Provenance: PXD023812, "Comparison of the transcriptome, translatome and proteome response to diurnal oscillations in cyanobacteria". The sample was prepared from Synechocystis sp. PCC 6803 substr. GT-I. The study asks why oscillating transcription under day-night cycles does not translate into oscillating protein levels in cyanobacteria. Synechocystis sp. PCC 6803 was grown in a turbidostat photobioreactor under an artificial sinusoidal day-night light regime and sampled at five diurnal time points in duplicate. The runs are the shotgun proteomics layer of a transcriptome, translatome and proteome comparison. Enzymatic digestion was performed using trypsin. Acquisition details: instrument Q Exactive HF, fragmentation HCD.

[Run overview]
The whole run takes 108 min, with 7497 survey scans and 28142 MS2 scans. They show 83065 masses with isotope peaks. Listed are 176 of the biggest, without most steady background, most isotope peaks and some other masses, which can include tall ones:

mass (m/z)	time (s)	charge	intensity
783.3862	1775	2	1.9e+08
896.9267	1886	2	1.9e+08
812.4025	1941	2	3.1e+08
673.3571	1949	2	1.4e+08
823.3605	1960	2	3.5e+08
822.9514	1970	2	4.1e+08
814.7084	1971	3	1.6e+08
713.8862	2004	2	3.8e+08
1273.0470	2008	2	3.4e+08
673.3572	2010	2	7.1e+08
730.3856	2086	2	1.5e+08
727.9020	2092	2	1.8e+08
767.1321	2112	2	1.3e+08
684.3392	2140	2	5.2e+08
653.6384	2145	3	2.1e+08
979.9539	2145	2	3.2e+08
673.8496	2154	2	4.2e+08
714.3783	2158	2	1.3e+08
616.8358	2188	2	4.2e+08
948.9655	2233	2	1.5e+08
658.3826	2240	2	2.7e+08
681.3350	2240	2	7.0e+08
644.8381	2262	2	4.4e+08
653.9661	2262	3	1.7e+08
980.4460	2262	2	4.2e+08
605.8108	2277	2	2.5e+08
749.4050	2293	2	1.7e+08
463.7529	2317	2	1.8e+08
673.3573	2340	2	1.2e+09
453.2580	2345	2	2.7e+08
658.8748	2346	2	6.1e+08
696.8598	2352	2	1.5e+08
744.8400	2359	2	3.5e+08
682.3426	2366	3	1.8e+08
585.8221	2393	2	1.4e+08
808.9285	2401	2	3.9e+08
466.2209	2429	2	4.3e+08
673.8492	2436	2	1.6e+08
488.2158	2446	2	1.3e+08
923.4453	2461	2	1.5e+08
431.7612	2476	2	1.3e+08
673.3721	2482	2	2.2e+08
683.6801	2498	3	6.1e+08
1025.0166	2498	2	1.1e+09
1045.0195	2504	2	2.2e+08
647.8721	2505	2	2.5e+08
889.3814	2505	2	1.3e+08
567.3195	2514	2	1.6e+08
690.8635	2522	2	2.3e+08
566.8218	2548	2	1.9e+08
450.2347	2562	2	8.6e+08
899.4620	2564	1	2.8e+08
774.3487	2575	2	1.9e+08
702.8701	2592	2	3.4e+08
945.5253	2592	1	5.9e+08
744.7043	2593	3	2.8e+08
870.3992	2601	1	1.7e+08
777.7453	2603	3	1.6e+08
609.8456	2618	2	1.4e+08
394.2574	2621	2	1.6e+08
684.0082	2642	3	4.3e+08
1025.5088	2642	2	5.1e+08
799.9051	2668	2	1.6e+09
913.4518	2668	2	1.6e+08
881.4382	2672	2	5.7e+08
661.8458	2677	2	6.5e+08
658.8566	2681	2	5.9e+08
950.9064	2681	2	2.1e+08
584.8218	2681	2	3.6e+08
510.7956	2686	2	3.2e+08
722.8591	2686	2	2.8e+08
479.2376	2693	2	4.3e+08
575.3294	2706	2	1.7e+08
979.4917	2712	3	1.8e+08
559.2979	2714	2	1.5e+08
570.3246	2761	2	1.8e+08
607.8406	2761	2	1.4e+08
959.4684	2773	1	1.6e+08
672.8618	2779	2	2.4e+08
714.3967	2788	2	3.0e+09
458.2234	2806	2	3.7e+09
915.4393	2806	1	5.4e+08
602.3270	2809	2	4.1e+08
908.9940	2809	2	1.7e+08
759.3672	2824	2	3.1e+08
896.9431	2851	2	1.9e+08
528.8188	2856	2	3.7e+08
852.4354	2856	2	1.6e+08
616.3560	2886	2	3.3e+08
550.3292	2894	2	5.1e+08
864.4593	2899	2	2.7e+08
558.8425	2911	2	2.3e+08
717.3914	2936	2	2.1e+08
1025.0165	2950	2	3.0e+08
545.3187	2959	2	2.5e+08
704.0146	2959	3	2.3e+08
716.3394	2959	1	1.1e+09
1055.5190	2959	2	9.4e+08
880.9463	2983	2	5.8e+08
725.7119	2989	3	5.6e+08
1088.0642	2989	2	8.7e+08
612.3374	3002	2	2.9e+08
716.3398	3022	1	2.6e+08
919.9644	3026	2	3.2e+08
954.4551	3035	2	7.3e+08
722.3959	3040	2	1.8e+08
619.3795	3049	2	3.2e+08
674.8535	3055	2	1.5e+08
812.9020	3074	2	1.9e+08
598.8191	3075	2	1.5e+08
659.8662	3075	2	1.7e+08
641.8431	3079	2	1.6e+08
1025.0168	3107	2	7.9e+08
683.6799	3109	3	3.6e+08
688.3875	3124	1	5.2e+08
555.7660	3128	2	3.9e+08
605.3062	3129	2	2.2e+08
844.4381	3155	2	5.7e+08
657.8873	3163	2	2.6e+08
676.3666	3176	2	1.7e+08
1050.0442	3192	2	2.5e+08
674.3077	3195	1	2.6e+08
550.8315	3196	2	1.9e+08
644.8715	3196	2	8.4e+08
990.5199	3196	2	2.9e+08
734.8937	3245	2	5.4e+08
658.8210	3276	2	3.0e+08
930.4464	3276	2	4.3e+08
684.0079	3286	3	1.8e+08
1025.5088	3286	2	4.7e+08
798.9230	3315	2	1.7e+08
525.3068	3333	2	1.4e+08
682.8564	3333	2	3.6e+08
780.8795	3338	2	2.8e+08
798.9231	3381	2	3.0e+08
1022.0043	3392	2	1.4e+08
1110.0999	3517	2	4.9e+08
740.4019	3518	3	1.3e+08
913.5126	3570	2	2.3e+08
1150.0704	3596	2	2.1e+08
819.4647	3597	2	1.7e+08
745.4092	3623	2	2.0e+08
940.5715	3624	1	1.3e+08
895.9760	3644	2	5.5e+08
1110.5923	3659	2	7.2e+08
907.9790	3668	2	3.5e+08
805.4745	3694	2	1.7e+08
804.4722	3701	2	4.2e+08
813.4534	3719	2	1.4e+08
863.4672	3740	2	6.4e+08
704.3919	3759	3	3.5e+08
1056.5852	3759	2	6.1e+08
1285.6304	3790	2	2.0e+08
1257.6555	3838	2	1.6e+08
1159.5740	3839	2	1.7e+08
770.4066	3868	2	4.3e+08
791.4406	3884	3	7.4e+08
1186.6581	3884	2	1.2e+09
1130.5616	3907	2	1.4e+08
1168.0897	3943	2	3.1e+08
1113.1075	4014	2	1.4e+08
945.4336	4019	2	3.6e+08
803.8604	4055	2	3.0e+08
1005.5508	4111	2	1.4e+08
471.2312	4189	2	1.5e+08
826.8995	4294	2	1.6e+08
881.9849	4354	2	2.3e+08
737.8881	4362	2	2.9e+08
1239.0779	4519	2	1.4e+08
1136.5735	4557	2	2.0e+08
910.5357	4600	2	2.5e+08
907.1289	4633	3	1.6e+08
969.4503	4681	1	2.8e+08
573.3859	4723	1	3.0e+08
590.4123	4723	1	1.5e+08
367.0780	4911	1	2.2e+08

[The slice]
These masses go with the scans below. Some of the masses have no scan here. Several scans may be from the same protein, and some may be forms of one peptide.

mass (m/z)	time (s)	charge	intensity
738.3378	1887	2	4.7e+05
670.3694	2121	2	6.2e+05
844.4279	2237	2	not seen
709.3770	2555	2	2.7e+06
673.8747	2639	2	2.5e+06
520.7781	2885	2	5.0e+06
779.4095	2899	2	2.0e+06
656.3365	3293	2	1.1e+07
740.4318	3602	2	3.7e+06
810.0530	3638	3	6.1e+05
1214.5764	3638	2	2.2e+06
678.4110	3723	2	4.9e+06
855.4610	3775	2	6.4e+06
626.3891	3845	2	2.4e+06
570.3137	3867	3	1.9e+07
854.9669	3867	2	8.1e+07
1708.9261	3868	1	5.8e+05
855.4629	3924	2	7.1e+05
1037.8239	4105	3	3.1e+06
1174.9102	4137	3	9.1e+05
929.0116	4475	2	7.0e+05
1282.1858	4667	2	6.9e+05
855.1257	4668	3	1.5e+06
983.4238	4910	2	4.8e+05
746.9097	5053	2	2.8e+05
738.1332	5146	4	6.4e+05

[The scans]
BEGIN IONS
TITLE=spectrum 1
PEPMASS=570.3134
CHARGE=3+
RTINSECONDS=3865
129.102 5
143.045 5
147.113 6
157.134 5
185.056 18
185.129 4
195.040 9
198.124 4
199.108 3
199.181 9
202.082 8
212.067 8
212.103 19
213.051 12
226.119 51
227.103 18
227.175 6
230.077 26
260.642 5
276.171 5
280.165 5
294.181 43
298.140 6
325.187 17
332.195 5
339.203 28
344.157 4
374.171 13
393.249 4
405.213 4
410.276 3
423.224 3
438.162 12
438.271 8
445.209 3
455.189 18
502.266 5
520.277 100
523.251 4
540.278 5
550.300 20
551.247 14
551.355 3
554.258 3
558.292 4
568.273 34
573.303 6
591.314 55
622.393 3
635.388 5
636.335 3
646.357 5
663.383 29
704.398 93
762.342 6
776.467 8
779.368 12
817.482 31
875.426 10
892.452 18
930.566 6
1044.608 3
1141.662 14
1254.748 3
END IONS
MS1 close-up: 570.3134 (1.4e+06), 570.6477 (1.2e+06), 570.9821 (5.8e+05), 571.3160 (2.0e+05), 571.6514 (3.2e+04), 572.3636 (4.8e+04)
Peak assignments: 129.102 = y1-H2O, 147.113 = y1, 157.134 = int. LA-CO, 185.129 = int. LA, 198.124 = int. PQ-CO, 199.108 = int. PE-CO, 199.181 = int. LL-CO, 202.082 = a2, 212.067 = b2-H2O, 212.103 = int. NP, 213.051 = b2-NH3, 226.119 = int. PQ, 227.103 = int. PE, 227.175 = int. LL, 230.077 = b2, 260.642 = y4^2, 276.171 = y2-H2O, 294.181 = y2, 298.140 = int. APE, 325.187 = int. LPN, 339.203 = int. PQL, 374.171 = int. PEF, 405.213 = y3-H2O, 423.224 = y3, 438.162 = b4-NH3, 438.271 = int. LPNL, 445.209 = int. APEF, 455.189 = b4, 502.266 = y4-H2O, 520.277 = y4, 540.278 = a5, 550.300 = int. PQLPN, 551.247 = b5-NH3, 551.355 = int. PNLLL, 568.273 = b5, 573.303 = y5-H2O, 591.314 = y5, 622.393 = int. PNLLLA, 663.383 = int. PQLPNL, 704.398 = y6, 762.342 = b7-NH3, 779.368 = b7, 817.482 = y7, 875.426 = b8-NH3, 892.452 = b8, 930.566 = y8, 1044.608 = y9, 1141.662 = y10, 1254.748 = y11
Candidate sequences:
#1 DNPQLPNLLLAPEFK (0.99)
From: 6-phosphogluconate dehydrogenase, decarboxylating (gnd, P52208)

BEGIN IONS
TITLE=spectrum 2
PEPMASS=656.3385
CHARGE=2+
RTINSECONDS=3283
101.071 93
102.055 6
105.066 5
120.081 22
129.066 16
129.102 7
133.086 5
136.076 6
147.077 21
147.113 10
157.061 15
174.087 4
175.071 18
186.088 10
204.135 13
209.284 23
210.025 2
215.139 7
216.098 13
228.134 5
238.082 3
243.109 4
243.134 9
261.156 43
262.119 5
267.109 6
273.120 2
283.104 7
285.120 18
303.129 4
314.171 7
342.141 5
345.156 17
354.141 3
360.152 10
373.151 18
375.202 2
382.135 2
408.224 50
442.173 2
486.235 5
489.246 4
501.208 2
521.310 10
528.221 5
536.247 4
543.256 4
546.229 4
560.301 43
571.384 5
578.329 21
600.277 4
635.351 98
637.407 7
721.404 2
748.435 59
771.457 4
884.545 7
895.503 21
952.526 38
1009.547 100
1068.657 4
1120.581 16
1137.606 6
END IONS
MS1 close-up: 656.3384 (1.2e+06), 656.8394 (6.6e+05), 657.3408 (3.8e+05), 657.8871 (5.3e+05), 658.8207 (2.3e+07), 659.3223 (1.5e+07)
Peak assignments: 101.071 = imm(Q), 120.081 = imm(F), 129.102 = y1-H2O, 147.077 = a2, 147.113 = y1, 157.061 = b2-H2O, 175.071 = b2, 186.088 = int. QG, 204.135 = y2, 216.098 = int. SQ, 228.134 = int. LGG, 243.109 = int. QGG, 261.156 = y3, 262.119 = int. GGF, 273.120 = int. SQG, 285.120 = b3-H2O, 303.129 = b3, 342.141 = b4-H2O, 360.152 = b4, 375.202 = int. GGFL, 408.224 = y4, 521.310 = y5, 546.229 = b6-H2O, 578.329 = y6, 635.351 = y7, 748.435 = y8, 895.503 = y9, 952.526 = y10, 1009.547 = y11, 1120.581 = y12-NH3, 1137.606 = y12
Candidate sequences:
#1 SSQGGFLGGLFGGK (0.99)
From: Sll1384 protein (sll1384, P74157)
Looks chimeric with: LEALLAEPLLTK/2 at m/z 655.90, with 243.134 = b2, 314.171 = b3, 571.384 = y5, 771.457 = y7, 884.545 = y8

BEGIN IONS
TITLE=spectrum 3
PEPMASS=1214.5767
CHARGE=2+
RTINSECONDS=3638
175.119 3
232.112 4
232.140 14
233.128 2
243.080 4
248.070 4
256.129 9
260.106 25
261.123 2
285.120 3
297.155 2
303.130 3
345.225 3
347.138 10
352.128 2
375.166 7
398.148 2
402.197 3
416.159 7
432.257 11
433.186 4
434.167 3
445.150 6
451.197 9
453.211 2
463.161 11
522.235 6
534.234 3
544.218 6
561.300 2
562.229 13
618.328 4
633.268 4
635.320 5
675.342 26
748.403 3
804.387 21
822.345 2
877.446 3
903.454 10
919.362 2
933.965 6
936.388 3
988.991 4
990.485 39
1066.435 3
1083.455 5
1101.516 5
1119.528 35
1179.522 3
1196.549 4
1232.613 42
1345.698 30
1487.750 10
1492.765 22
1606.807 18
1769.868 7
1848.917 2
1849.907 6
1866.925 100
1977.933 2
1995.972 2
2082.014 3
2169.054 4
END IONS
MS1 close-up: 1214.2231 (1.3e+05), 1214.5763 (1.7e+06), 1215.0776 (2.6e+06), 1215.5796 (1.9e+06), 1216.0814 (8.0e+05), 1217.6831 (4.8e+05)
Peak assignments: 175.119 = y1, 232.112 = a2, 232.140 = y2, 233.128 = int. PY-CO, 248.070 = int. C[Carbamidomethyl]S, 260.106 = b2, 261.123 = int. PY, 285.120 = int. SSQ-H2O, 303.130 = int. SSQ, 345.225 = y3, 347.138 = b3, 375.166 = int. PYN, 416.159 = b4-H2O, 432.257 = y4, 434.167 = b4, 463.161 = int. C[Carbamidomethyl]SSQ, 522.235 = int. PYNF, 534.234 = a5, 544.218 = b5-H2O, 561.300 = y5, 562.229 = b5, 635.320 = int. PYNFL, 675.342 = y7, 748.403 = int. PYNFLL, 804.387 = y8, 822.345 = b7, 903.454 = y9, 919.362 = b8-NH3, 933.965 = y17^2, 936.388 = b8, 988.991 = y18-H2O^2, 990.485 = y10, 1066.435 = b9-NH3, 1083.455 = b9, 1101.516 = y11-H2O, 1119.528 = y11, 1179.522 = b10-NH3, 1196.549 = b10, 1232.613 = y12, 1345.698 = y13, 1492.765 = y14, 1606.807 = y15, 1769.868 = y16, 1848.917 = y17-H2O, 1849.907 = y17-NH3, 1866.925 = y17, 2082.014 = y19, 2169.054 = y20
Candidate sequences:
#1 VC[Carbamidomethyl]SSQPYNFLLESVEGGESIGR (0.99)
From: Anthranilate synthase component 1 (trpE, P20170)

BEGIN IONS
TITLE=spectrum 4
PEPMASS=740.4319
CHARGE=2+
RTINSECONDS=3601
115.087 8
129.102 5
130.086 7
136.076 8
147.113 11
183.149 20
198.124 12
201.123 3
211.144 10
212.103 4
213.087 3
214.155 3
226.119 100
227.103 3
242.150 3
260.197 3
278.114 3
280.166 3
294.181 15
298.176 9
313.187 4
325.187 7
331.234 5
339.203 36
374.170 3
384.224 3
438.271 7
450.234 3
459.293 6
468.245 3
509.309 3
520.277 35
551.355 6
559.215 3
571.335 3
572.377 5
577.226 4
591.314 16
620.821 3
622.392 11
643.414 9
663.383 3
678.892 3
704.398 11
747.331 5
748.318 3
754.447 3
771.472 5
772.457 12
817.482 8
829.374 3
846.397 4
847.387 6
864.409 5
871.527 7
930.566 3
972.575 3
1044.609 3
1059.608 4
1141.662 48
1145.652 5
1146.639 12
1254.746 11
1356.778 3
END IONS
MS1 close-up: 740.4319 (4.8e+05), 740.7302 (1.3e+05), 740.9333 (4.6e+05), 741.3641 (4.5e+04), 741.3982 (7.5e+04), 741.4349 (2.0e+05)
Relative to scan 1, the neutral mass is about 229.07 Da lighter. The peaks in common include scan 1's y4, y5, y6, y7, y8, y9, y10 and y11. Shifted by that mass: that scan's b4 to 226.119 (b2 here), b5 to 339.203 (b3 here), b8 to 663.383 (b6 here).
Peak assignments: 129.102 = y1-H2O, 130.086 = y1-NH3, 147.113 = y1, 183.149 = int. LP-CO, 198.124 = a2, 211.144 = int. LP, 212.103 = int. PN, 214.155 = int. QL-CO, 226.119 = b2, 227.103 = int. PE, 242.150 = int. QL, 294.181 = y2, 325.187 = int. LPN, 339.203 = b3, 374.170 = int. PEF, 438.271 = int. LPNL, 520.277 = y4, 551.355 = int. PNLLL, 571.335 = y10^2, 591.314 = y5, 622.392 = int. PNLLLA, 663.383 = b6, 704.398 = y6, 817.482 = y7, 930.566 = y8, 1044.609 = y9, 1141.662 = y10, 1254.746 = y11
Candidate sequences:
#1 PQLPNLLLAPEFK (0.99)
From: 6-phosphogluconate dehydrogenase, decarboxylating (gnd, P52208)

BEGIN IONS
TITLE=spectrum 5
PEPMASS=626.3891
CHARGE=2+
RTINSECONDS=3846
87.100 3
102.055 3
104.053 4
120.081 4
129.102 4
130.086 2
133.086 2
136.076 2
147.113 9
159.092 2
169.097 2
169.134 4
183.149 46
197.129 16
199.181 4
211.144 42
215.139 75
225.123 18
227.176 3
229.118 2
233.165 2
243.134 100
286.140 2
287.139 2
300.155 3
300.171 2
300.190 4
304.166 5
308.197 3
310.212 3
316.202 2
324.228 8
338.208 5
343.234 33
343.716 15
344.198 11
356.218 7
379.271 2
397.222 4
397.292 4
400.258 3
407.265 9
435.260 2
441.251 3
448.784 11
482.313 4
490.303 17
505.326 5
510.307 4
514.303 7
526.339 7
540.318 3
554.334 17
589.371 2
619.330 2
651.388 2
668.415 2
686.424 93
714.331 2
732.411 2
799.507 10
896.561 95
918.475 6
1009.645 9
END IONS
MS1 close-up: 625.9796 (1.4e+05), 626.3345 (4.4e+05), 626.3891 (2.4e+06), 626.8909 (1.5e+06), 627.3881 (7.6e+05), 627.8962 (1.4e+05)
Peak assignments: 102.055 = a1, 120.081 = imm(F), 129.102 = y1-H2O, 130.086 = y1-NH3, 147.113 = y1, 169.134 = int. PV-CO, 183.149 = int. LP-CO, 197.129 = int. PV, 199.181 = int. LL-CO, 211.144 = int. LP, 215.139 = a2, 225.123 = b2-H2O, 227.176 = int. LL, 243.134 = b2, 308.197 = int. PLP, 310.212 = int. LPV, 324.228 = int. LLP, 338.208 = b3-H2O, 343.234 = y3, 343.716 = y6^2, 344.198 = int. PVF, 356.218 = b3, 400.258 = y7^2, 407.265 = int. PLPV, 435.260 = b4-H2O, 441.251 = int. PVFP, 448.784 = y8^2, 490.303 = y4, 505.326 = y9^2, 540.318 = int. PVFPV, 554.334 = int. PLPVF, 589.371 = y5, 651.388 = int. PLPVFP, 686.424 = y6, 799.507 = y7, 896.561 = y8, 1009.645 = y9
Candidate sequences:
#1 ELLPLPVFPVK (0.99)
From: Bifunctional protein ThiO/ThiG (thiO/thiG, Q55710)

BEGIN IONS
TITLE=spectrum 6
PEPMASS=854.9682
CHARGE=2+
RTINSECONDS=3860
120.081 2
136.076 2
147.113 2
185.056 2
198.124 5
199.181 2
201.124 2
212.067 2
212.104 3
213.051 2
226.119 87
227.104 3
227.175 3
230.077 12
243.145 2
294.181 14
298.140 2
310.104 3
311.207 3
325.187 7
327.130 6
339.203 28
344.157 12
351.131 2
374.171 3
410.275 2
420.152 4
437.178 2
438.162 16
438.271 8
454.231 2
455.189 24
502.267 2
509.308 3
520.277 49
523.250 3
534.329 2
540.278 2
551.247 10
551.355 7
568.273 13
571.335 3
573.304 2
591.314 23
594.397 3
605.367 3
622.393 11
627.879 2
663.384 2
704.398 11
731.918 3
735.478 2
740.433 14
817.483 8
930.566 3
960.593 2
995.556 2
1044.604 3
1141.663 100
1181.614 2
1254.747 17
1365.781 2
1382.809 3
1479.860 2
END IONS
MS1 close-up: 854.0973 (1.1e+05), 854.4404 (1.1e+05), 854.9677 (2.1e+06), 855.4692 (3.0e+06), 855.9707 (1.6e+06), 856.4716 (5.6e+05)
Same neutral mass as scan 1, in a different charge state and at about the same time. The peaks in common include scan 1's y4, y5, y6, y7, y8, y9, y10 and y11.
Peak assignments: 120.081 = imm(F), 147.113 = y1, 198.124 = int. PQ-CO, 199.181 = int. LL-CO, 212.067 = b2-H2O, 212.104 = int. NP, 213.051 = b2-NH3, 226.119 = int. PQ, 227.104 = int. PE, 227.175 = int. LL, 230.077 = b2, 294.181 = y2, 298.140 = int. APE, 310.104 = b3-NH3, 325.187 = int. LPN, 327.130 = b3, 339.203 = int. PQL, 374.171 = int. PEF, 437.178 = b4-H2O, 438.162 = b4-NH3, 438.271 = int. LPNL, 455.189 = b4, 502.267 = y4-H2O, 520.277 = y4, 540.278 = a5, 551.247 = b5-NH3, 551.355 = int. PNLLL, 568.273 = b5, 571.335 = y10^2, 573.304 = y5-H2O, 591.314 = y5, 622.393 = int. PNLLLA, 627.879 = y11^2, 663.384 = int. PQLPNL, 704.398 = y6, 731.918 = y13-NH3^2, 740.433 = y13^2, 817.483 = y7, 930.566 = y8, 1044.604 = y9, 1141.663 = y10, 1254.747 = y11, 1365.781 = y12-NH3, 1382.809 = y12, 1479.860 = y13
Candidate sequences:
#1 DNPQLPNLLLAPEFK (0.99)
From: 6-phosphogluconate dehydrogenase, decarboxylating (gnd, P52208)

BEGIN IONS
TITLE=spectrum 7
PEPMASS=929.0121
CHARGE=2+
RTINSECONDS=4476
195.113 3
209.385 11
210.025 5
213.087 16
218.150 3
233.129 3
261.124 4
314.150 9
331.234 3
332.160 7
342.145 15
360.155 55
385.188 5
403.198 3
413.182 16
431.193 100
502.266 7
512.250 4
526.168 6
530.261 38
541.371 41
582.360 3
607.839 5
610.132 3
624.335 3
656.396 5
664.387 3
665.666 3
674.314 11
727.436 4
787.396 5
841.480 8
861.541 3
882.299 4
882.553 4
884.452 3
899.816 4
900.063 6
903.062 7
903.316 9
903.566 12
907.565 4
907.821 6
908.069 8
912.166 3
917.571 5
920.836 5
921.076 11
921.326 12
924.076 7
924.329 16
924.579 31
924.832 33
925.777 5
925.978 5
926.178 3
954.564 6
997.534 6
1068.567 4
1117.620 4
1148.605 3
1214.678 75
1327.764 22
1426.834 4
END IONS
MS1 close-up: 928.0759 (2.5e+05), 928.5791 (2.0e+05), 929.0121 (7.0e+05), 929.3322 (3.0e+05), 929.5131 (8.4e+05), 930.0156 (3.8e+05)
Peak assignments: 213.087 = b2, 218.150 = y2, 233.129 = int. PY-CO, 261.124 = int. PY, 331.234 = y3, 332.160 = a3, 342.145 = b3-H2O, 360.155 = b3, 403.198 = a4, 413.182 = b4-H2O, 431.193 = b4, 502.266 = a5, 512.250 = b5-H2O, 530.261 = b5, 541.371 = y5, 607.839 = y11^2, 656.396 = y6, 664.387 = y12^2, 674.314 = int. PYINAD, 727.436 = y7, 841.480 = y8, 954.564 = y9, 1117.620 = y10, 1214.678 = y11, 1327.764 = y12, 1426.834 = y13
Candidate sequences:
#1 [Delta:H(2)C(2)]-EGFAVLPYINADPLLAK (0.90)
From: Bifunctional protein ThiO/ThiG (thiO/thiG, Q55710)

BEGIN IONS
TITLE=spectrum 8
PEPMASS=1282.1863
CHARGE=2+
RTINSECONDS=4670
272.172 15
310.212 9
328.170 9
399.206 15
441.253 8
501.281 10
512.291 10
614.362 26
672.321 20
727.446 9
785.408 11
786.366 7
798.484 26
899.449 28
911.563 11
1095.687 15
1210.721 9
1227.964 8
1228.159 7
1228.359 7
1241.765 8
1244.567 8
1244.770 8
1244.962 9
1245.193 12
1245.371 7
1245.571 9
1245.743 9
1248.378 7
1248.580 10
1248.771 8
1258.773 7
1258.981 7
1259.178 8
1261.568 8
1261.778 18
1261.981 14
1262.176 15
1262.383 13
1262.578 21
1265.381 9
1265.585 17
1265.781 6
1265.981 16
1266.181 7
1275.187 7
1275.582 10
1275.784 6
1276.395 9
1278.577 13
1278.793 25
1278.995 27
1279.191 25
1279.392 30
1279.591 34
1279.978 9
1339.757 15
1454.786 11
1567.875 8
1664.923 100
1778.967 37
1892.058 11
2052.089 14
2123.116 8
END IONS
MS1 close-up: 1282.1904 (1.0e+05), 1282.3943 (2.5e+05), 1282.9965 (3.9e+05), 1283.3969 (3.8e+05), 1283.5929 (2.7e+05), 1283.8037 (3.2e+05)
Peak assignments: 272.172 = y2, 310.212 = b3, 328.170 = int. PVM, 399.206 = int. PVMA, 441.253 = b4, 501.281 = y4, 512.291 = b5, 614.362 = y5, 672.321 = b6, 727.446 = y6, 785.408 = b7, 798.484 = y7, 899.449 = b8, 911.563 = y8, 1095.687 = y10, 1210.721 = y11, 1339.757 = y12, 1454.786 = y13, 1567.875 = y14, 1664.923 = y15, 1778.967 = y16, 1892.058 = y17, 2052.089 = y18, 2123.116 = y19
Candidate sequences:
#1 IPVMAC[Carbamidomethyl]LNPLDEDALIAILTQPR (0.99)
From: ATP-dependent Clp protease ATP-binding subunit ClpX (clpX, Q55510)

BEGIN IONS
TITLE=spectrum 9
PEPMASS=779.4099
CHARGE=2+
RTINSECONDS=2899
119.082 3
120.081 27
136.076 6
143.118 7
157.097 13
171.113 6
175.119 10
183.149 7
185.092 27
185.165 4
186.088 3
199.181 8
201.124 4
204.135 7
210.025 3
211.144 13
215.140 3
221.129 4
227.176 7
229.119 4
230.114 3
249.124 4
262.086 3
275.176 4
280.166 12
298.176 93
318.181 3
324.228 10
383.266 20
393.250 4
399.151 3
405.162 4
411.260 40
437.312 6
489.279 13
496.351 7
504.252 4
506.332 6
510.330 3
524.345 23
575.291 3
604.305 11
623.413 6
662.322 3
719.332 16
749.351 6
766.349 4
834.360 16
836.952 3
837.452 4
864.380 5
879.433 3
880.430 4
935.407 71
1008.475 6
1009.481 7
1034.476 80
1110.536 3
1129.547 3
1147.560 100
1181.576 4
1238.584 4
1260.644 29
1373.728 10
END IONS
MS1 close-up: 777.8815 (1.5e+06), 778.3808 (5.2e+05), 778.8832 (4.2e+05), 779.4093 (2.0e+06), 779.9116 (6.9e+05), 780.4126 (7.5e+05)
Peak assignments: 157.097 = a2, 175.119 = y1, 183.149 = int. PL-CO, 185.092 = b2, 199.181 = int. LI-CO, 201.124 = int. VT, 211.144 = int. PL, 227.176 = int. LI, 280.166 = b3-H2O, 298.176 = b3, 324.228 = int. PLI, 383.266 = a4, 393.250 = b4-H2O, 411.260 = b4, 437.312 = int. PLIL, 489.279 = y4, 496.351 = a5, 506.332 = b5-H2O, 524.345 = b5, 604.305 = y5, 623.413 = b6, 719.332 = y6, 834.360 = y7, 935.407 = y8, 1034.476 = y9, 1129.547 = y10-H2O, 1147.560 = y10, 1260.644 = y11, 1373.728 = y12
Candidate sequences:
#1 SPLILVTDDDNSLR (0.99)
From: histidine kinase (sll5059, Q6ZES1)

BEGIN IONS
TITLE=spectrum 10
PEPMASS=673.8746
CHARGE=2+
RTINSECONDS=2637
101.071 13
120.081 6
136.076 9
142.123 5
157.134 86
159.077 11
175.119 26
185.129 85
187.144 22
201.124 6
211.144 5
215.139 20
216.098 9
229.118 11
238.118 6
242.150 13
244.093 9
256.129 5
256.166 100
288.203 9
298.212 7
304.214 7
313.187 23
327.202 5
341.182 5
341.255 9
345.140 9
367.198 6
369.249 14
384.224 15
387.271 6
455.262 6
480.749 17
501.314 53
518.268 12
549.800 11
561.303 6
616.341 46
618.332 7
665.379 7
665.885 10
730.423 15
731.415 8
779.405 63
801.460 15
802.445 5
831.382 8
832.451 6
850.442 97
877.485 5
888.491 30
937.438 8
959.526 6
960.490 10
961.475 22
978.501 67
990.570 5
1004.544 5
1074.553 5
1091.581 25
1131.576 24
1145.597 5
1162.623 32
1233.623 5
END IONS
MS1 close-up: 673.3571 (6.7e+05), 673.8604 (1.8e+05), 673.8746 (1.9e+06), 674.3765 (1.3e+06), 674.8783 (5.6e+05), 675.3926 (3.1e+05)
Peak assignments: 101.071 = imm(Q), 136.076 = imm(Y), 157.134 = a2, 175.119 = y1, 185.129 = b2, 242.150 = int. LQ, 256.166 = b3, 288.203 = y2, 298.212 = int. IAL, 313.187 = int. ALQ, 327.202 = int. NVL, 341.255 = a4, 369.249 = b4, 384.224 = int. ALQA, 387.271 = y3, 501.314 = y4, 616.341 = y5, 731.415 = b7, 779.405 = y6, 850.442 = y7, 961.475 = y8-NH3, 978.501 = y8, 1074.553 = y9-NH3, 1091.581 = y9, 1145.597 = y10-NH3, 1162.623 = y10
Candidate sequences:
#1 AIALQAYN[Deamidated]NVLR (0.95)
From: Renin-binding protein (slr1975, P74124)

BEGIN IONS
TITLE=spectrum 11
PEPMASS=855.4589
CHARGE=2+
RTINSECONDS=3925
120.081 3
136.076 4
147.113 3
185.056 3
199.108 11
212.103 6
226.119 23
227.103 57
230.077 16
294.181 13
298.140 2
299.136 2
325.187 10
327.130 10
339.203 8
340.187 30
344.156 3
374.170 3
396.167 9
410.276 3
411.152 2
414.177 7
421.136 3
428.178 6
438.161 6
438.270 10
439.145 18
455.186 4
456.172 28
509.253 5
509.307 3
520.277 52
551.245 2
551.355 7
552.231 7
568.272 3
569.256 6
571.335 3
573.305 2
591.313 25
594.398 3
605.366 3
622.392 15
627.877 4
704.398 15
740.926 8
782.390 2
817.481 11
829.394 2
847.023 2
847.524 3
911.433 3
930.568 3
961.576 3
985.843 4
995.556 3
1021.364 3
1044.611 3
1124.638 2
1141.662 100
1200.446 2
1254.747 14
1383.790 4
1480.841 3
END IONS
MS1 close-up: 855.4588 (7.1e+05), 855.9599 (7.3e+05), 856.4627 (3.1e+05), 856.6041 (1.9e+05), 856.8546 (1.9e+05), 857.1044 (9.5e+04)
Against scan 6, this peptide measures about 0.98 Da heavier. Recurring here: scan 6's y6, y7, y8, y9, y10, y10^2, y11 and y11^2. Shifted by that mass, divided by the ion's charge: that scan's b4 to 456.172, b5 to 569.256, y12 to 1383.790, y13 to 1480.841, y13^2 to 740.926.
Peak assignments: 120.081 = imm(F), 147.113 = y1, 199.108 = int. PQ[Deamidated]-CO, 212.103 = int. NP, 227.103 = int. PQ[Deamidated], 230.077 = b2, 294.181 = y2, 298.140 = int. APE, 299.136 = a3, 325.187 = int. LPN, 327.130 = b3, 340.187 = int. PQ[Deamidated]L, 374.170 = int. PEF, 428.178 = a4, 438.161 = b4-H2O, 438.270 = int. LPNL, 439.145 = b4-NH3, 456.172 = b4, 520.277 = y4, 551.245 = b5-H2O, 551.355 = int. PNLLL, 552.231 = b5-NH3, 569.256 = b5, 571.335 = y10^2, 573.305 = y5-H2O, 591.313 = y5, 622.392 = int. PNLLLA, 627.877 = y11^2, 704.398 = y6, 740.926 = y13^2, 817.481 = y7, 930.568 = y8, 1044.611 = y9, 1124.638 = y10-NH3, 1141.662 = y10, 1254.747 = y11, 1383.790 = y12, 1480.841 = y13
Candidate sequences:
#1 DNPQ[Deamidated]LPNLLLAPEFK (0.99)
From: 6-phosphogluconate dehydrogenase, decarboxylating (gnd, P52208)

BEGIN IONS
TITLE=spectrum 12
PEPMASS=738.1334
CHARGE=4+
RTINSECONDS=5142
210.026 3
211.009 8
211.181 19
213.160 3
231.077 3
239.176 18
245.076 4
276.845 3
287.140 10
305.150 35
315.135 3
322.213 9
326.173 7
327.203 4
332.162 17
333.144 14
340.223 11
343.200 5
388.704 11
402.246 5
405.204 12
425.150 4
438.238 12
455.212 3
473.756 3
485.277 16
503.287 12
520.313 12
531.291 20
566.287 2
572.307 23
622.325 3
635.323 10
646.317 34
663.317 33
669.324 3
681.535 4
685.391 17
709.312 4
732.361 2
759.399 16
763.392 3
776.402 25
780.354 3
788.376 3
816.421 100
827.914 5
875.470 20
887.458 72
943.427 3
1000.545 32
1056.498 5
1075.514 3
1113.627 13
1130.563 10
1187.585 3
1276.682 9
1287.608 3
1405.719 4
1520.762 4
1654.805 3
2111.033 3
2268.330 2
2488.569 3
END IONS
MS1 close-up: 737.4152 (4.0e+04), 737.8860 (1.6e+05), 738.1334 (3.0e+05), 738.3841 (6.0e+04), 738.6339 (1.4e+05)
Peak assignments: no ion series assigned
Candidate sequences: no peptide assigned

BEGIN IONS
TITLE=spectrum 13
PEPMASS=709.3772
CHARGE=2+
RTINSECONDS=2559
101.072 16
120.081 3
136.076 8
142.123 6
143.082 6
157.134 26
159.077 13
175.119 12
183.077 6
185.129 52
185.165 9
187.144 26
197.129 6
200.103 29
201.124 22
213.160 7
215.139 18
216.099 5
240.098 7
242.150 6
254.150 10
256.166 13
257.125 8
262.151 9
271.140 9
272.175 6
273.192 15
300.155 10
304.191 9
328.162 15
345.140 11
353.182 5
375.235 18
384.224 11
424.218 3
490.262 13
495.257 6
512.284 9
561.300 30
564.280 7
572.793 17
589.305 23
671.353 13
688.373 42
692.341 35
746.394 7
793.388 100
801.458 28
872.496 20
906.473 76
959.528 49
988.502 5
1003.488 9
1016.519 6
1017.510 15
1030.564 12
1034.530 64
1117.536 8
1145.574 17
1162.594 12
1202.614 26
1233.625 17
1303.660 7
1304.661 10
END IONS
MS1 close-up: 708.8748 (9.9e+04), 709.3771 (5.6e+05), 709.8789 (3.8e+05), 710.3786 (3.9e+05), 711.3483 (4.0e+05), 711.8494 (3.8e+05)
Peak assignments: 101.072 = imm(Q), 143.082 = int. AA, 157.134 = a2, 175.119 = y1, 185.129 = b2, 187.144 = int. LT-CO, 197.129 = int. LT-H2O, 200.103 = int. AQ, 201.124 = int. LS, 215.139 = int. LT, 242.150 = int. QL, 256.166 = b3, 257.125 = int. QQ, 262.151 = y2, 271.140 = int. AAQ, 300.155 = int. ADL, 328.162 = int. AQQ, 375.235 = y3, 384.224 = b4, 490.262 = y4, 495.257 = b5-NH3, 512.284 = b5, 561.300 = y5, 572.793 = y10-H2O^2, 692.341 = y6, 793.388 = y7, 906.473 = y8, 1016.519 = y9-H2O, 1017.510 = y9-NH3, 1034.530 = y9, 1162.594 = y10, 1233.625 = y11, 1304.661 = y12
Candidate sequences:
#1 LAAQQLTMADLSR (0.99)
From: Cation or drug efflux system protein (slr2131, P73998)

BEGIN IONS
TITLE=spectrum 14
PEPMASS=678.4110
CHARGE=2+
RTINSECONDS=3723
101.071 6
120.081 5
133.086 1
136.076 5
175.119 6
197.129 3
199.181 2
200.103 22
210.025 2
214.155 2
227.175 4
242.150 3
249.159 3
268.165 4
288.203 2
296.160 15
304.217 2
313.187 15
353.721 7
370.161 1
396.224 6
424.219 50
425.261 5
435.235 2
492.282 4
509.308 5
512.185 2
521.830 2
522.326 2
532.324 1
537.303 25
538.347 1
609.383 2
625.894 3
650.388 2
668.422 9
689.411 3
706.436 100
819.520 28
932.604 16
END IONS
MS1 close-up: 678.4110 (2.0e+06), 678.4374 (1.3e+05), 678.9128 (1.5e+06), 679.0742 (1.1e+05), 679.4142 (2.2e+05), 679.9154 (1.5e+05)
Peak assignments: 101.071 = imm(Q), 175.119 = y1, 197.129 = a2, 199.181 = int. LL-CO, 200.103 = int. AQ, 214.155 = int. QL-CO, 227.175 = int. LL, 242.150 = int. QL, 268.165 = a3, 288.203 = y2, 296.160 = b3, 313.187 = int. IAQ, 353.721 = y6^2, 396.224 = a4, 424.219 = b4, 425.261 = y3, 509.308 = a5, 522.326 = y9-NH3^2, 532.324 = int. PAIHI, 537.303 = b5, 538.347 = y4, 609.383 = y5, 650.388 = b6, 689.411 = y6-NH3, 706.436 = y6, 819.520 = y7, 932.604 = y8
Candidate sequences:
#1 [Gln->pyro-Glu]-QIAQLLPAIHIR (0.99)
From: gluconokinase (slr0207, Q55779)

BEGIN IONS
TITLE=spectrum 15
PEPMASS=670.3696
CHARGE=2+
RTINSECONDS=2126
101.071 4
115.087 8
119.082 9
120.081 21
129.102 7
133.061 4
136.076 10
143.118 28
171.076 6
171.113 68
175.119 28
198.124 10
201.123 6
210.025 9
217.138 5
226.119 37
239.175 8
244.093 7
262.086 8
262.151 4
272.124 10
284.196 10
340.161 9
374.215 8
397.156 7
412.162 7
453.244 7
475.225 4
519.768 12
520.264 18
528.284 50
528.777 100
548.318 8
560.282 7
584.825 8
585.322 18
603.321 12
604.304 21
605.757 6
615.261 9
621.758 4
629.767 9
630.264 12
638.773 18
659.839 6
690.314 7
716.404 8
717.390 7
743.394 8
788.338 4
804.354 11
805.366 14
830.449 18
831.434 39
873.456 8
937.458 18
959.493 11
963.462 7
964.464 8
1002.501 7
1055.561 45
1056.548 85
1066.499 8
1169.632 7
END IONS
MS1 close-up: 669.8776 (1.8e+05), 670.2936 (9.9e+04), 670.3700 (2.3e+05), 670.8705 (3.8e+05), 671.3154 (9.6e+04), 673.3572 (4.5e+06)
Peak assignments: 101.071 = imm(Q), 143.118 = a2, 171.113 = b2, 175.119 = y1, 198.124 = int. PQ-CO, 226.119 = int. PQ, 244.093 = int. QN[Deamidated], 284.196 = b3, 374.215 = y3, 519.768 = y9-H2O^2, 520.264 = y9-NH3^2, 528.777 = y9^2, 585.322 = y10^2, 603.321 = y5, 716.404 = y6, 831.434 = y7, 959.493 = y8, 1056.548 = y9, 1169.632 = y10
Candidate sequences:
#1 AVLPQN[Deamidated]LTQAQR (0.50)
#2 AVLPQNLTQ[Deamidated]AQR (0.40)
#3 AVLPQ[Deamidated]NLTQAQR (0.05)
From: 6-phosphogluconate dehydrogenase, decarboxylating (gnd, P52208)

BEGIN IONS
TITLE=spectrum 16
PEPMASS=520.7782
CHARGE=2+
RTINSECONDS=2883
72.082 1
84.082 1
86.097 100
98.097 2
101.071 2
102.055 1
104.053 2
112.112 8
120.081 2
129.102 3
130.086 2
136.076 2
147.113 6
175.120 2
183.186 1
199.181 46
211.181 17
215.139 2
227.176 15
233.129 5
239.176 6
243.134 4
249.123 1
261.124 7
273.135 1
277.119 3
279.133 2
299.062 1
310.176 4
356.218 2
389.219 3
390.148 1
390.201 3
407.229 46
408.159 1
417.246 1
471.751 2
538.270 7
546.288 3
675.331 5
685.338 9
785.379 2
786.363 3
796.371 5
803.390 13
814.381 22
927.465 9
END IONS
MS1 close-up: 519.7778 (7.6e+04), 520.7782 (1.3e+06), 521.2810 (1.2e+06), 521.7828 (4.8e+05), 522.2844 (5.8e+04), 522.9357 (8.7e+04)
Peak assignments: 84.082 = imm(K-NH3), 86.097 = imm(L/I), 102.055 = imm(E), 104.053 = imm(M), 120.081 = imm(F), 129.102 = y1-H2O, 130.086 = y1-NH3, 136.076 = imm(Y), 147.113 = y1, 199.181 = a2, 215.139 = int. LE-CO, 227.176 = b2, 243.134 = int. LE, 249.123 = int. EF-CO, 261.124 = y4-NH3^2, 277.119 = int. EF, 310.176 = y2, 356.218 = b3, 389.219 = y3-H2O, 390.148 = int. EFM-H2O, 390.201 = y3-NH3, 407.229 = y3, 408.159 = int. EFM, 538.270 = y4, 685.338 = y5, 796.371 = y6-H2O, 814.381 = y6, 927.465 = y7
Candidate sequences:
#1 ILEFMPYK (0.99)
From: Large ribosomal subunit protein uL22 (rplV, P73315)

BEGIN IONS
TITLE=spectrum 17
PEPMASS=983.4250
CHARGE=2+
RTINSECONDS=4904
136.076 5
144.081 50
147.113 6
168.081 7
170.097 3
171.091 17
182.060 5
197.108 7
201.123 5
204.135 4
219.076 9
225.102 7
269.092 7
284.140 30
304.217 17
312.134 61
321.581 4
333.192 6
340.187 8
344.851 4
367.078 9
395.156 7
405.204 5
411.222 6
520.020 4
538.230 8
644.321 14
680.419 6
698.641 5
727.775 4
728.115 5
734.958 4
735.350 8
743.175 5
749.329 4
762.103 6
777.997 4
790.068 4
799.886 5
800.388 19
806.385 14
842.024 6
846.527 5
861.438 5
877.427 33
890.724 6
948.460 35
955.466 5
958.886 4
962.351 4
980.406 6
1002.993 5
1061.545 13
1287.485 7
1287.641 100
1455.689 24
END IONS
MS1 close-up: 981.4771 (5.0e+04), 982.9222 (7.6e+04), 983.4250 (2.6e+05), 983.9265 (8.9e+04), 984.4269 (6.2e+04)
Peak assignments: no ion series assigned
Candidate sequences: no peptide assigned

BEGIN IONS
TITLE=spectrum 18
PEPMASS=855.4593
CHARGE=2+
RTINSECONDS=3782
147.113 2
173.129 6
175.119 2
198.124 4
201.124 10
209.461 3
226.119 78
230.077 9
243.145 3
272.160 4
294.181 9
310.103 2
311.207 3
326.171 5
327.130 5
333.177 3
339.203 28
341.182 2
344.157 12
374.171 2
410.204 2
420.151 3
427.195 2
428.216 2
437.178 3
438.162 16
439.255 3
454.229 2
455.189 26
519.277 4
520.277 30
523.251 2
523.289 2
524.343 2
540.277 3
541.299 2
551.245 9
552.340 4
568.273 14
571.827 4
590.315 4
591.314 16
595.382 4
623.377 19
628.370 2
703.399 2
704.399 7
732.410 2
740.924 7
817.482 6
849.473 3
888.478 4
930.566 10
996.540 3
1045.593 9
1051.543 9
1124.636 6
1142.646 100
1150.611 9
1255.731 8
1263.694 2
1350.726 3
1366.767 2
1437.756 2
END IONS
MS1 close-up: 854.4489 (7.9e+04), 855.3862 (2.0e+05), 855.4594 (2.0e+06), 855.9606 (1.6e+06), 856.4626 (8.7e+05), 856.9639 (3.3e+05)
Same precursor as scan 11, but 2 min earlier. A modification may sit on another residue here, which would move the fragments between the two sites. The peaks in common include that scan's y1, y2, y4, y5, y6, y7, y8 and y13^2.
Peak assignments: 147.113 = y1, 198.124 = int. PQ-CO, 226.119 = int. PQ, 230.077 = b2, 294.181 = y2, 310.103 = b3-NH3, 326.171 = int. LPN[Deamidated], 327.130 = b3, 339.203 = int. PQL, 374.171 = int. PEF, 427.195 = a4, 437.178 = b4-H2O, 438.162 = b4-NH3, 439.255 = int. LPN[Deamidated]L, 454.229 = int. QLPN[Deamidated], 455.189 = b4, 520.277 = y4, 540.277 = a5, 551.245 = b5-NH3, 552.340 = int. PN[Deamidated]LLL, 568.273 = b5, 571.827 = y10^2, 591.314 = y5, 623.377 = int. PN[Deamidated]LLLA, 628.370 = y11^2, 704.399 = y6, 732.410 = y13-NH3^2, 740.924 = y13^2, 817.482 = y7, 930.566 = y8, 1045.593 = y9, 1124.636 = y10-H2O, 1142.646 = y10, 1255.731 = y11, 1366.767 = y12-NH3
Candidate sequences:
#1 DNPQLPN[Deamidated]LLLAPEFK (0.99)
From: 6-phosphogluconate dehydrogenase, decarboxylating (gnd, P52208)

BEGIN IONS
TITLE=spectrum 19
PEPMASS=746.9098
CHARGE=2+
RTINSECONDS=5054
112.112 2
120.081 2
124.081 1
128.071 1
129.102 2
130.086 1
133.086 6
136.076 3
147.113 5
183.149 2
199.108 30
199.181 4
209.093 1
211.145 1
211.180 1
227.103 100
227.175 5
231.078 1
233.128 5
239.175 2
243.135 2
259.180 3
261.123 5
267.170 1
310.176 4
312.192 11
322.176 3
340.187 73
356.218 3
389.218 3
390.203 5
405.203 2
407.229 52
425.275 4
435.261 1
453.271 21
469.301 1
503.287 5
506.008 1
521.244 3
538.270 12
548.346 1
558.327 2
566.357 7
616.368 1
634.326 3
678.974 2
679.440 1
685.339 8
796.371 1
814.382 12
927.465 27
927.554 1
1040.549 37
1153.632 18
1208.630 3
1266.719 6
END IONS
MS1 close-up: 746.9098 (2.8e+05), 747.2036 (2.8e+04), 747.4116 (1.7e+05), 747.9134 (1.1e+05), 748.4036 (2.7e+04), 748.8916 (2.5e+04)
Compared with scan 16, this peptide measures about 452.26 Da heavier. Shared peaks include that scan's y1, y2, y3, y4, y5, y6 and y7. Moved by the same mass: that scan's b2 to 679.440 (b6 here).
Peak assignments: 120.081 = imm(F), 128.071 = a1, 129.102 = y1-H2O, 130.086 = y1-NH3, 136.076 = imm(Y), 147.113 = y1, 199.108 = a2, 199.181 = int. LI-CO, 209.093 = b2-H2O, 227.103 = b2, 227.175 = int. LI, 233.128 = int. PY-CO, 243.135 = int. LE, 261.123 = int. PY, 310.176 = y2, 312.192 = a3, 322.176 = b3-H2O, 340.187 = b3, 356.218 = int. ILE, 389.218 = y3-H2O, 390.203 = y3-NH3, 407.229 = y3, 425.275 = a4, 435.261 = b4-H2O, 453.271 = b4, 469.301 = int. IILE, 503.287 = int. ILEF, 521.244 = y4-NH3, 538.270 = y4, 548.346 = b5-H2O, 566.357 = b5, 679.440 = b6, 685.339 = y5, 796.371 = y6-H2O, 814.382 = y6, 927.465 = y7, 1040.549 = y8, 1153.632 = y9, 1266.719 = y10
Candidate sequences:
#1 [Delta:H(2)C(2)]-EALIILEFMPYK (0.90)
From: Large ribosomal subunit protein uL22 (rplV, P73315)

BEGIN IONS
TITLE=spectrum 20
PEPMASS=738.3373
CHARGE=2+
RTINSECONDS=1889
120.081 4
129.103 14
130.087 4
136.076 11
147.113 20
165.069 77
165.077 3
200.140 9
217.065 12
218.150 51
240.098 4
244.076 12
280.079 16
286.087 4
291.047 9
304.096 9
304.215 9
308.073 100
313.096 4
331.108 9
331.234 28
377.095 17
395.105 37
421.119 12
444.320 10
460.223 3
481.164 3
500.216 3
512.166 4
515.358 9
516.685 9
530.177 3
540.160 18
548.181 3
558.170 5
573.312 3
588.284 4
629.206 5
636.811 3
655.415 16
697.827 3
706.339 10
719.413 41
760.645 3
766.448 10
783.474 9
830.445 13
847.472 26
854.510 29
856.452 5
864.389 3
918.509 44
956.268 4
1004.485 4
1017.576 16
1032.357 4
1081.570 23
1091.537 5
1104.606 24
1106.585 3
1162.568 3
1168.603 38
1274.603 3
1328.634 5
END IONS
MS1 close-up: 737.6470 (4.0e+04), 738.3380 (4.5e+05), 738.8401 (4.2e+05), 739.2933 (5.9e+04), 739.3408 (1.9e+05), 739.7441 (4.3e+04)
Peak assignments: 129.103 = y1-H2O, 130.087 = y1-NH3, 136.076 = imm(Y), 147.113 = y1, 200.140 = y2-H2O, 218.150 = y2, 244.076 = b2-CH4SO, 280.079 = a2, 308.073 = b2, 331.108 = b3-CH4SO, 331.234 = y3, 377.095 = b3-H2O, 395.105 = b3, 444.320 = y4, 515.358 = y5, 530.177 = a4, 540.160 = b4-H2O, 558.170 = b4, 629.206 = b5, 655.415 = y7-CH4SO, 706.339 = p-CH4SO^2, 719.413 = y7, 783.474 = y8-CH4SO, 830.445 = y8-NH3, 847.472 = y8, 854.510 = y9-CH4SO, 918.509 = y9, 1017.576 = y10-CH4SO, 1032.357 = b9, 1081.570 = y10, 1104.606 = y11-CH4SO, 1168.603 = y11, 1328.634 = y12
Candidate sequences:
#1 M[Oxidation]C[Carbamidomethyl]SYAQGM[Oxidation]ALIAK (0.99)
From: 6-phosphogluconate dehydrogenase, decarboxylating (gnd, P52208)

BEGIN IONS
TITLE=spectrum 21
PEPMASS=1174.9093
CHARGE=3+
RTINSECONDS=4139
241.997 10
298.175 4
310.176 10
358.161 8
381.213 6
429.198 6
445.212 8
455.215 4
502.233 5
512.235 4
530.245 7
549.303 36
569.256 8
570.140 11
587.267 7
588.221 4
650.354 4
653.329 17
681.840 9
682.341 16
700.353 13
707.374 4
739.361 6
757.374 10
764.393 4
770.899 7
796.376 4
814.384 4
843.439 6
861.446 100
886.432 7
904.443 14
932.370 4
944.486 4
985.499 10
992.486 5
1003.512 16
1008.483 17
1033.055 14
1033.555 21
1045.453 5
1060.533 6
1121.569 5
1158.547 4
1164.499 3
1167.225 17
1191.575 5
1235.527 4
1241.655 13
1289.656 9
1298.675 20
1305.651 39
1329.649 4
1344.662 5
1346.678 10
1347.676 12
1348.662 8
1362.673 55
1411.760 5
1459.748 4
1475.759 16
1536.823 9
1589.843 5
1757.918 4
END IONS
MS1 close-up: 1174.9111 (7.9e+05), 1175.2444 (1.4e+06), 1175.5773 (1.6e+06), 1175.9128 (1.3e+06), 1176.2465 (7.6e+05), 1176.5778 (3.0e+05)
Peak assignments: 298.175 = int. PSL, 310.176 = y2, 358.161 = b3, 381.213 = y3, 429.198 = b4, 445.212 = int. PSLM[Oxidation], 512.235 = b5-H2O, 530.245 = b5, 549.303 = y5, 569.256 = b6-H2O, 587.267 = b6, 650.354 = y6, 653.329 = y13^2, 681.840 = y14^2, 682.341 = b7-H2O, 700.353 = b7, 707.374 = y7, 739.361 = b8-H2O, 757.374 = b8, 764.393 = y8, 843.439 = y9-H2O, 861.446 = y9, 886.432 = b9-H2O, 904.443 = b9, 944.486 = y10-CH4SO, 985.499 = b10-H2O, 1003.512 = b10, 1008.483 = y10, 1060.533 = b11, 1121.569 = y11, 1191.575 = b12, 1241.655 = y13-CH4SO, 1298.675 = y14-CH4SO, 1305.651 = y13, 1329.649 = b14-H2O, 1344.662 = y14-H2O, 1362.673 = y14, 1411.760 = y15-CH4SO, 1475.759 = y15
Candidate sequences:
#1 DLEATGLGFVGMGVSGGEEGALLGPSLM[Oxidation]PGGTPAAYK (0.99)
From: 6-phosphogluconate dehydrogenase, decarboxylating (gnd, P52208)

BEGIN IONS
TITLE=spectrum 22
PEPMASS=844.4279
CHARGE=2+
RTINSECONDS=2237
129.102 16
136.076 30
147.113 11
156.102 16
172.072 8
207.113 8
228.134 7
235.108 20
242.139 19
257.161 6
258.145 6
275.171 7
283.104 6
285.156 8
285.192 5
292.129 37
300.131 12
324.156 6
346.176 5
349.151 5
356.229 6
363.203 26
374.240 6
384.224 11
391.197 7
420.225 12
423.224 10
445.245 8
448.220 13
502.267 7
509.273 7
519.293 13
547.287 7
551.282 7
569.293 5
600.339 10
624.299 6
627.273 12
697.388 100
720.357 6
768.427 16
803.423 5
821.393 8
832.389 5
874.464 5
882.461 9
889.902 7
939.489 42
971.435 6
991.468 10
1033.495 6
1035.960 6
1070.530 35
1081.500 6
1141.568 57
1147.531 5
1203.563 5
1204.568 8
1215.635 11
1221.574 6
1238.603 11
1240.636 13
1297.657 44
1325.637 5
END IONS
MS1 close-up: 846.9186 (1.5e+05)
Peak assignments: 129.102 = y1-H2O, 136.076 = imm(Y), 147.113 = y1, 172.072 = int. GN, 207.113 = a2, 228.134 = int. VQ, 235.108 = b2, 257.161 = y2-H2O, 258.145 = y2-NH3, 275.171 = y2, 285.156 = int. AGVG, 292.129 = b3, 324.156 = int. PPE, 356.229 = y3-H2O, 363.203 = a4, 374.240 = y3, 391.197 = b4, 420.225 = a5, 423.224 = int. PPEV, 448.220 = b5, 519.293 = a6, 547.287 = b6, 551.282 = int. PPEVQ, 600.339 = y5, 697.388 = y6, 768.427 = y7, 882.461 = y8, 939.489 = y9, 991.468 = b11, 1070.530 = y10, 1141.568 = y11, 1240.636 = y12, 1297.657 = y13
Candidate sequences:
#1 YAGVGVAMGNAPPEVQK (0.99)
From: Sll1524 protein (sll1524, P74365)

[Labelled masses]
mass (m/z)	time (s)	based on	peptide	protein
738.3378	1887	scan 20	M[Oxidation]C[Carbamidomethyl]SYAQGM[Oxidation]ALIAK	gnd
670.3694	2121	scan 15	AVLPQN[Deamidated]LTQAQR (site uncertain)	gnd
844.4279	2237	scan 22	YAGVGVAMGNAPPEVQK	Sll1524 protein (P74365)
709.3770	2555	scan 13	LAAQQLTMADLSR	Cation or drug efflux system protein (P73998)
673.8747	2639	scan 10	AIALQAYN[Deamidated]NVLR	Renin-binding protein (P74124)
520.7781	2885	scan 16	ILEFMPYK	rplV
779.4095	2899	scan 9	SPLILVTDDDNSLR	histidine kinase (Q6ZES1)
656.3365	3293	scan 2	SSQGGFLGGLFGGK	Sll1384 protein (P74157)
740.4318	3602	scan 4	PQLPNLLLAPEFK	gnd
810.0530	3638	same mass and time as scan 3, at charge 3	VC[Carbamidomethyl]SSQPYNFLLESVEGGESIGR	trpE
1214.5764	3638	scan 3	VC[Carbamidomethyl]SSQPYNFLLESVEGGESIGR	trpE
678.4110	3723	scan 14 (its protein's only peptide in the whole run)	[Gln->pyro-Glu]-QIAQLLPAIHIR	gluconokinase (Q55779) (rests on one peptide)
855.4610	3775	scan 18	DNPQLPN[Deamidated]LLLAPEFK	gnd
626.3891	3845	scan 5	ELLPLPVFPVK	thiO/thiG
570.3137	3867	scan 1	DNPQLPNLLLAPEFK	gnd
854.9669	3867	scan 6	DNPQLPNLLLAPEFK	gnd
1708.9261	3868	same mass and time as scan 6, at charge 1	DNPQLPNLLLAPEFK	gnd
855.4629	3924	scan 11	DNPQ[Deamidated]LPNLLLAPEFK	gnd
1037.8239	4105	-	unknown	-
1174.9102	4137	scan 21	DLEATGLGFVGMGVSGGEEGALLGPSLM[Oxidation]PGGTPAAYK	gnd
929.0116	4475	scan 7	[Delta:H(2)C(2)]-EGFAVLPYINADPLLAK	thiO/thiG
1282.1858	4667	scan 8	IPVMAC[Carbamidomethyl]LNPLDEDALIAILTQPR	clpX
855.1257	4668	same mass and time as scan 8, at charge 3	IPVMAC[Carbamidomethyl]LNPLDEDALIAILTQPR	clpX
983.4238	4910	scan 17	unknown	-
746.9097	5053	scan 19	[Delta:H(2)C(2)]-EALIILEFMPYK	rplV
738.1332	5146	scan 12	unknown	-

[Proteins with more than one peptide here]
- Scans 1, 4, 6, 11, 15, 18, 20 and 21: 5 peptides of 6-phosphogluconate dehydrogenase, decarboxylating (gnd, P52208). These scans cover residues 122-158, 342-354, 392-406 and 446-457 of its 482 residues.
- Scans 5 and 7: 2 peptides of Bifunctional protein ThiO/ThiG (thiO/thiG, Q55710). These scans cover residues 204-214 and 525-541 of its 656 residues.
- Scans 16 and 19: 2 peptides of Large ribosomal subunit protein uL22 (rplV, P73315). These scans cover residues 38-49 of its 121 residues.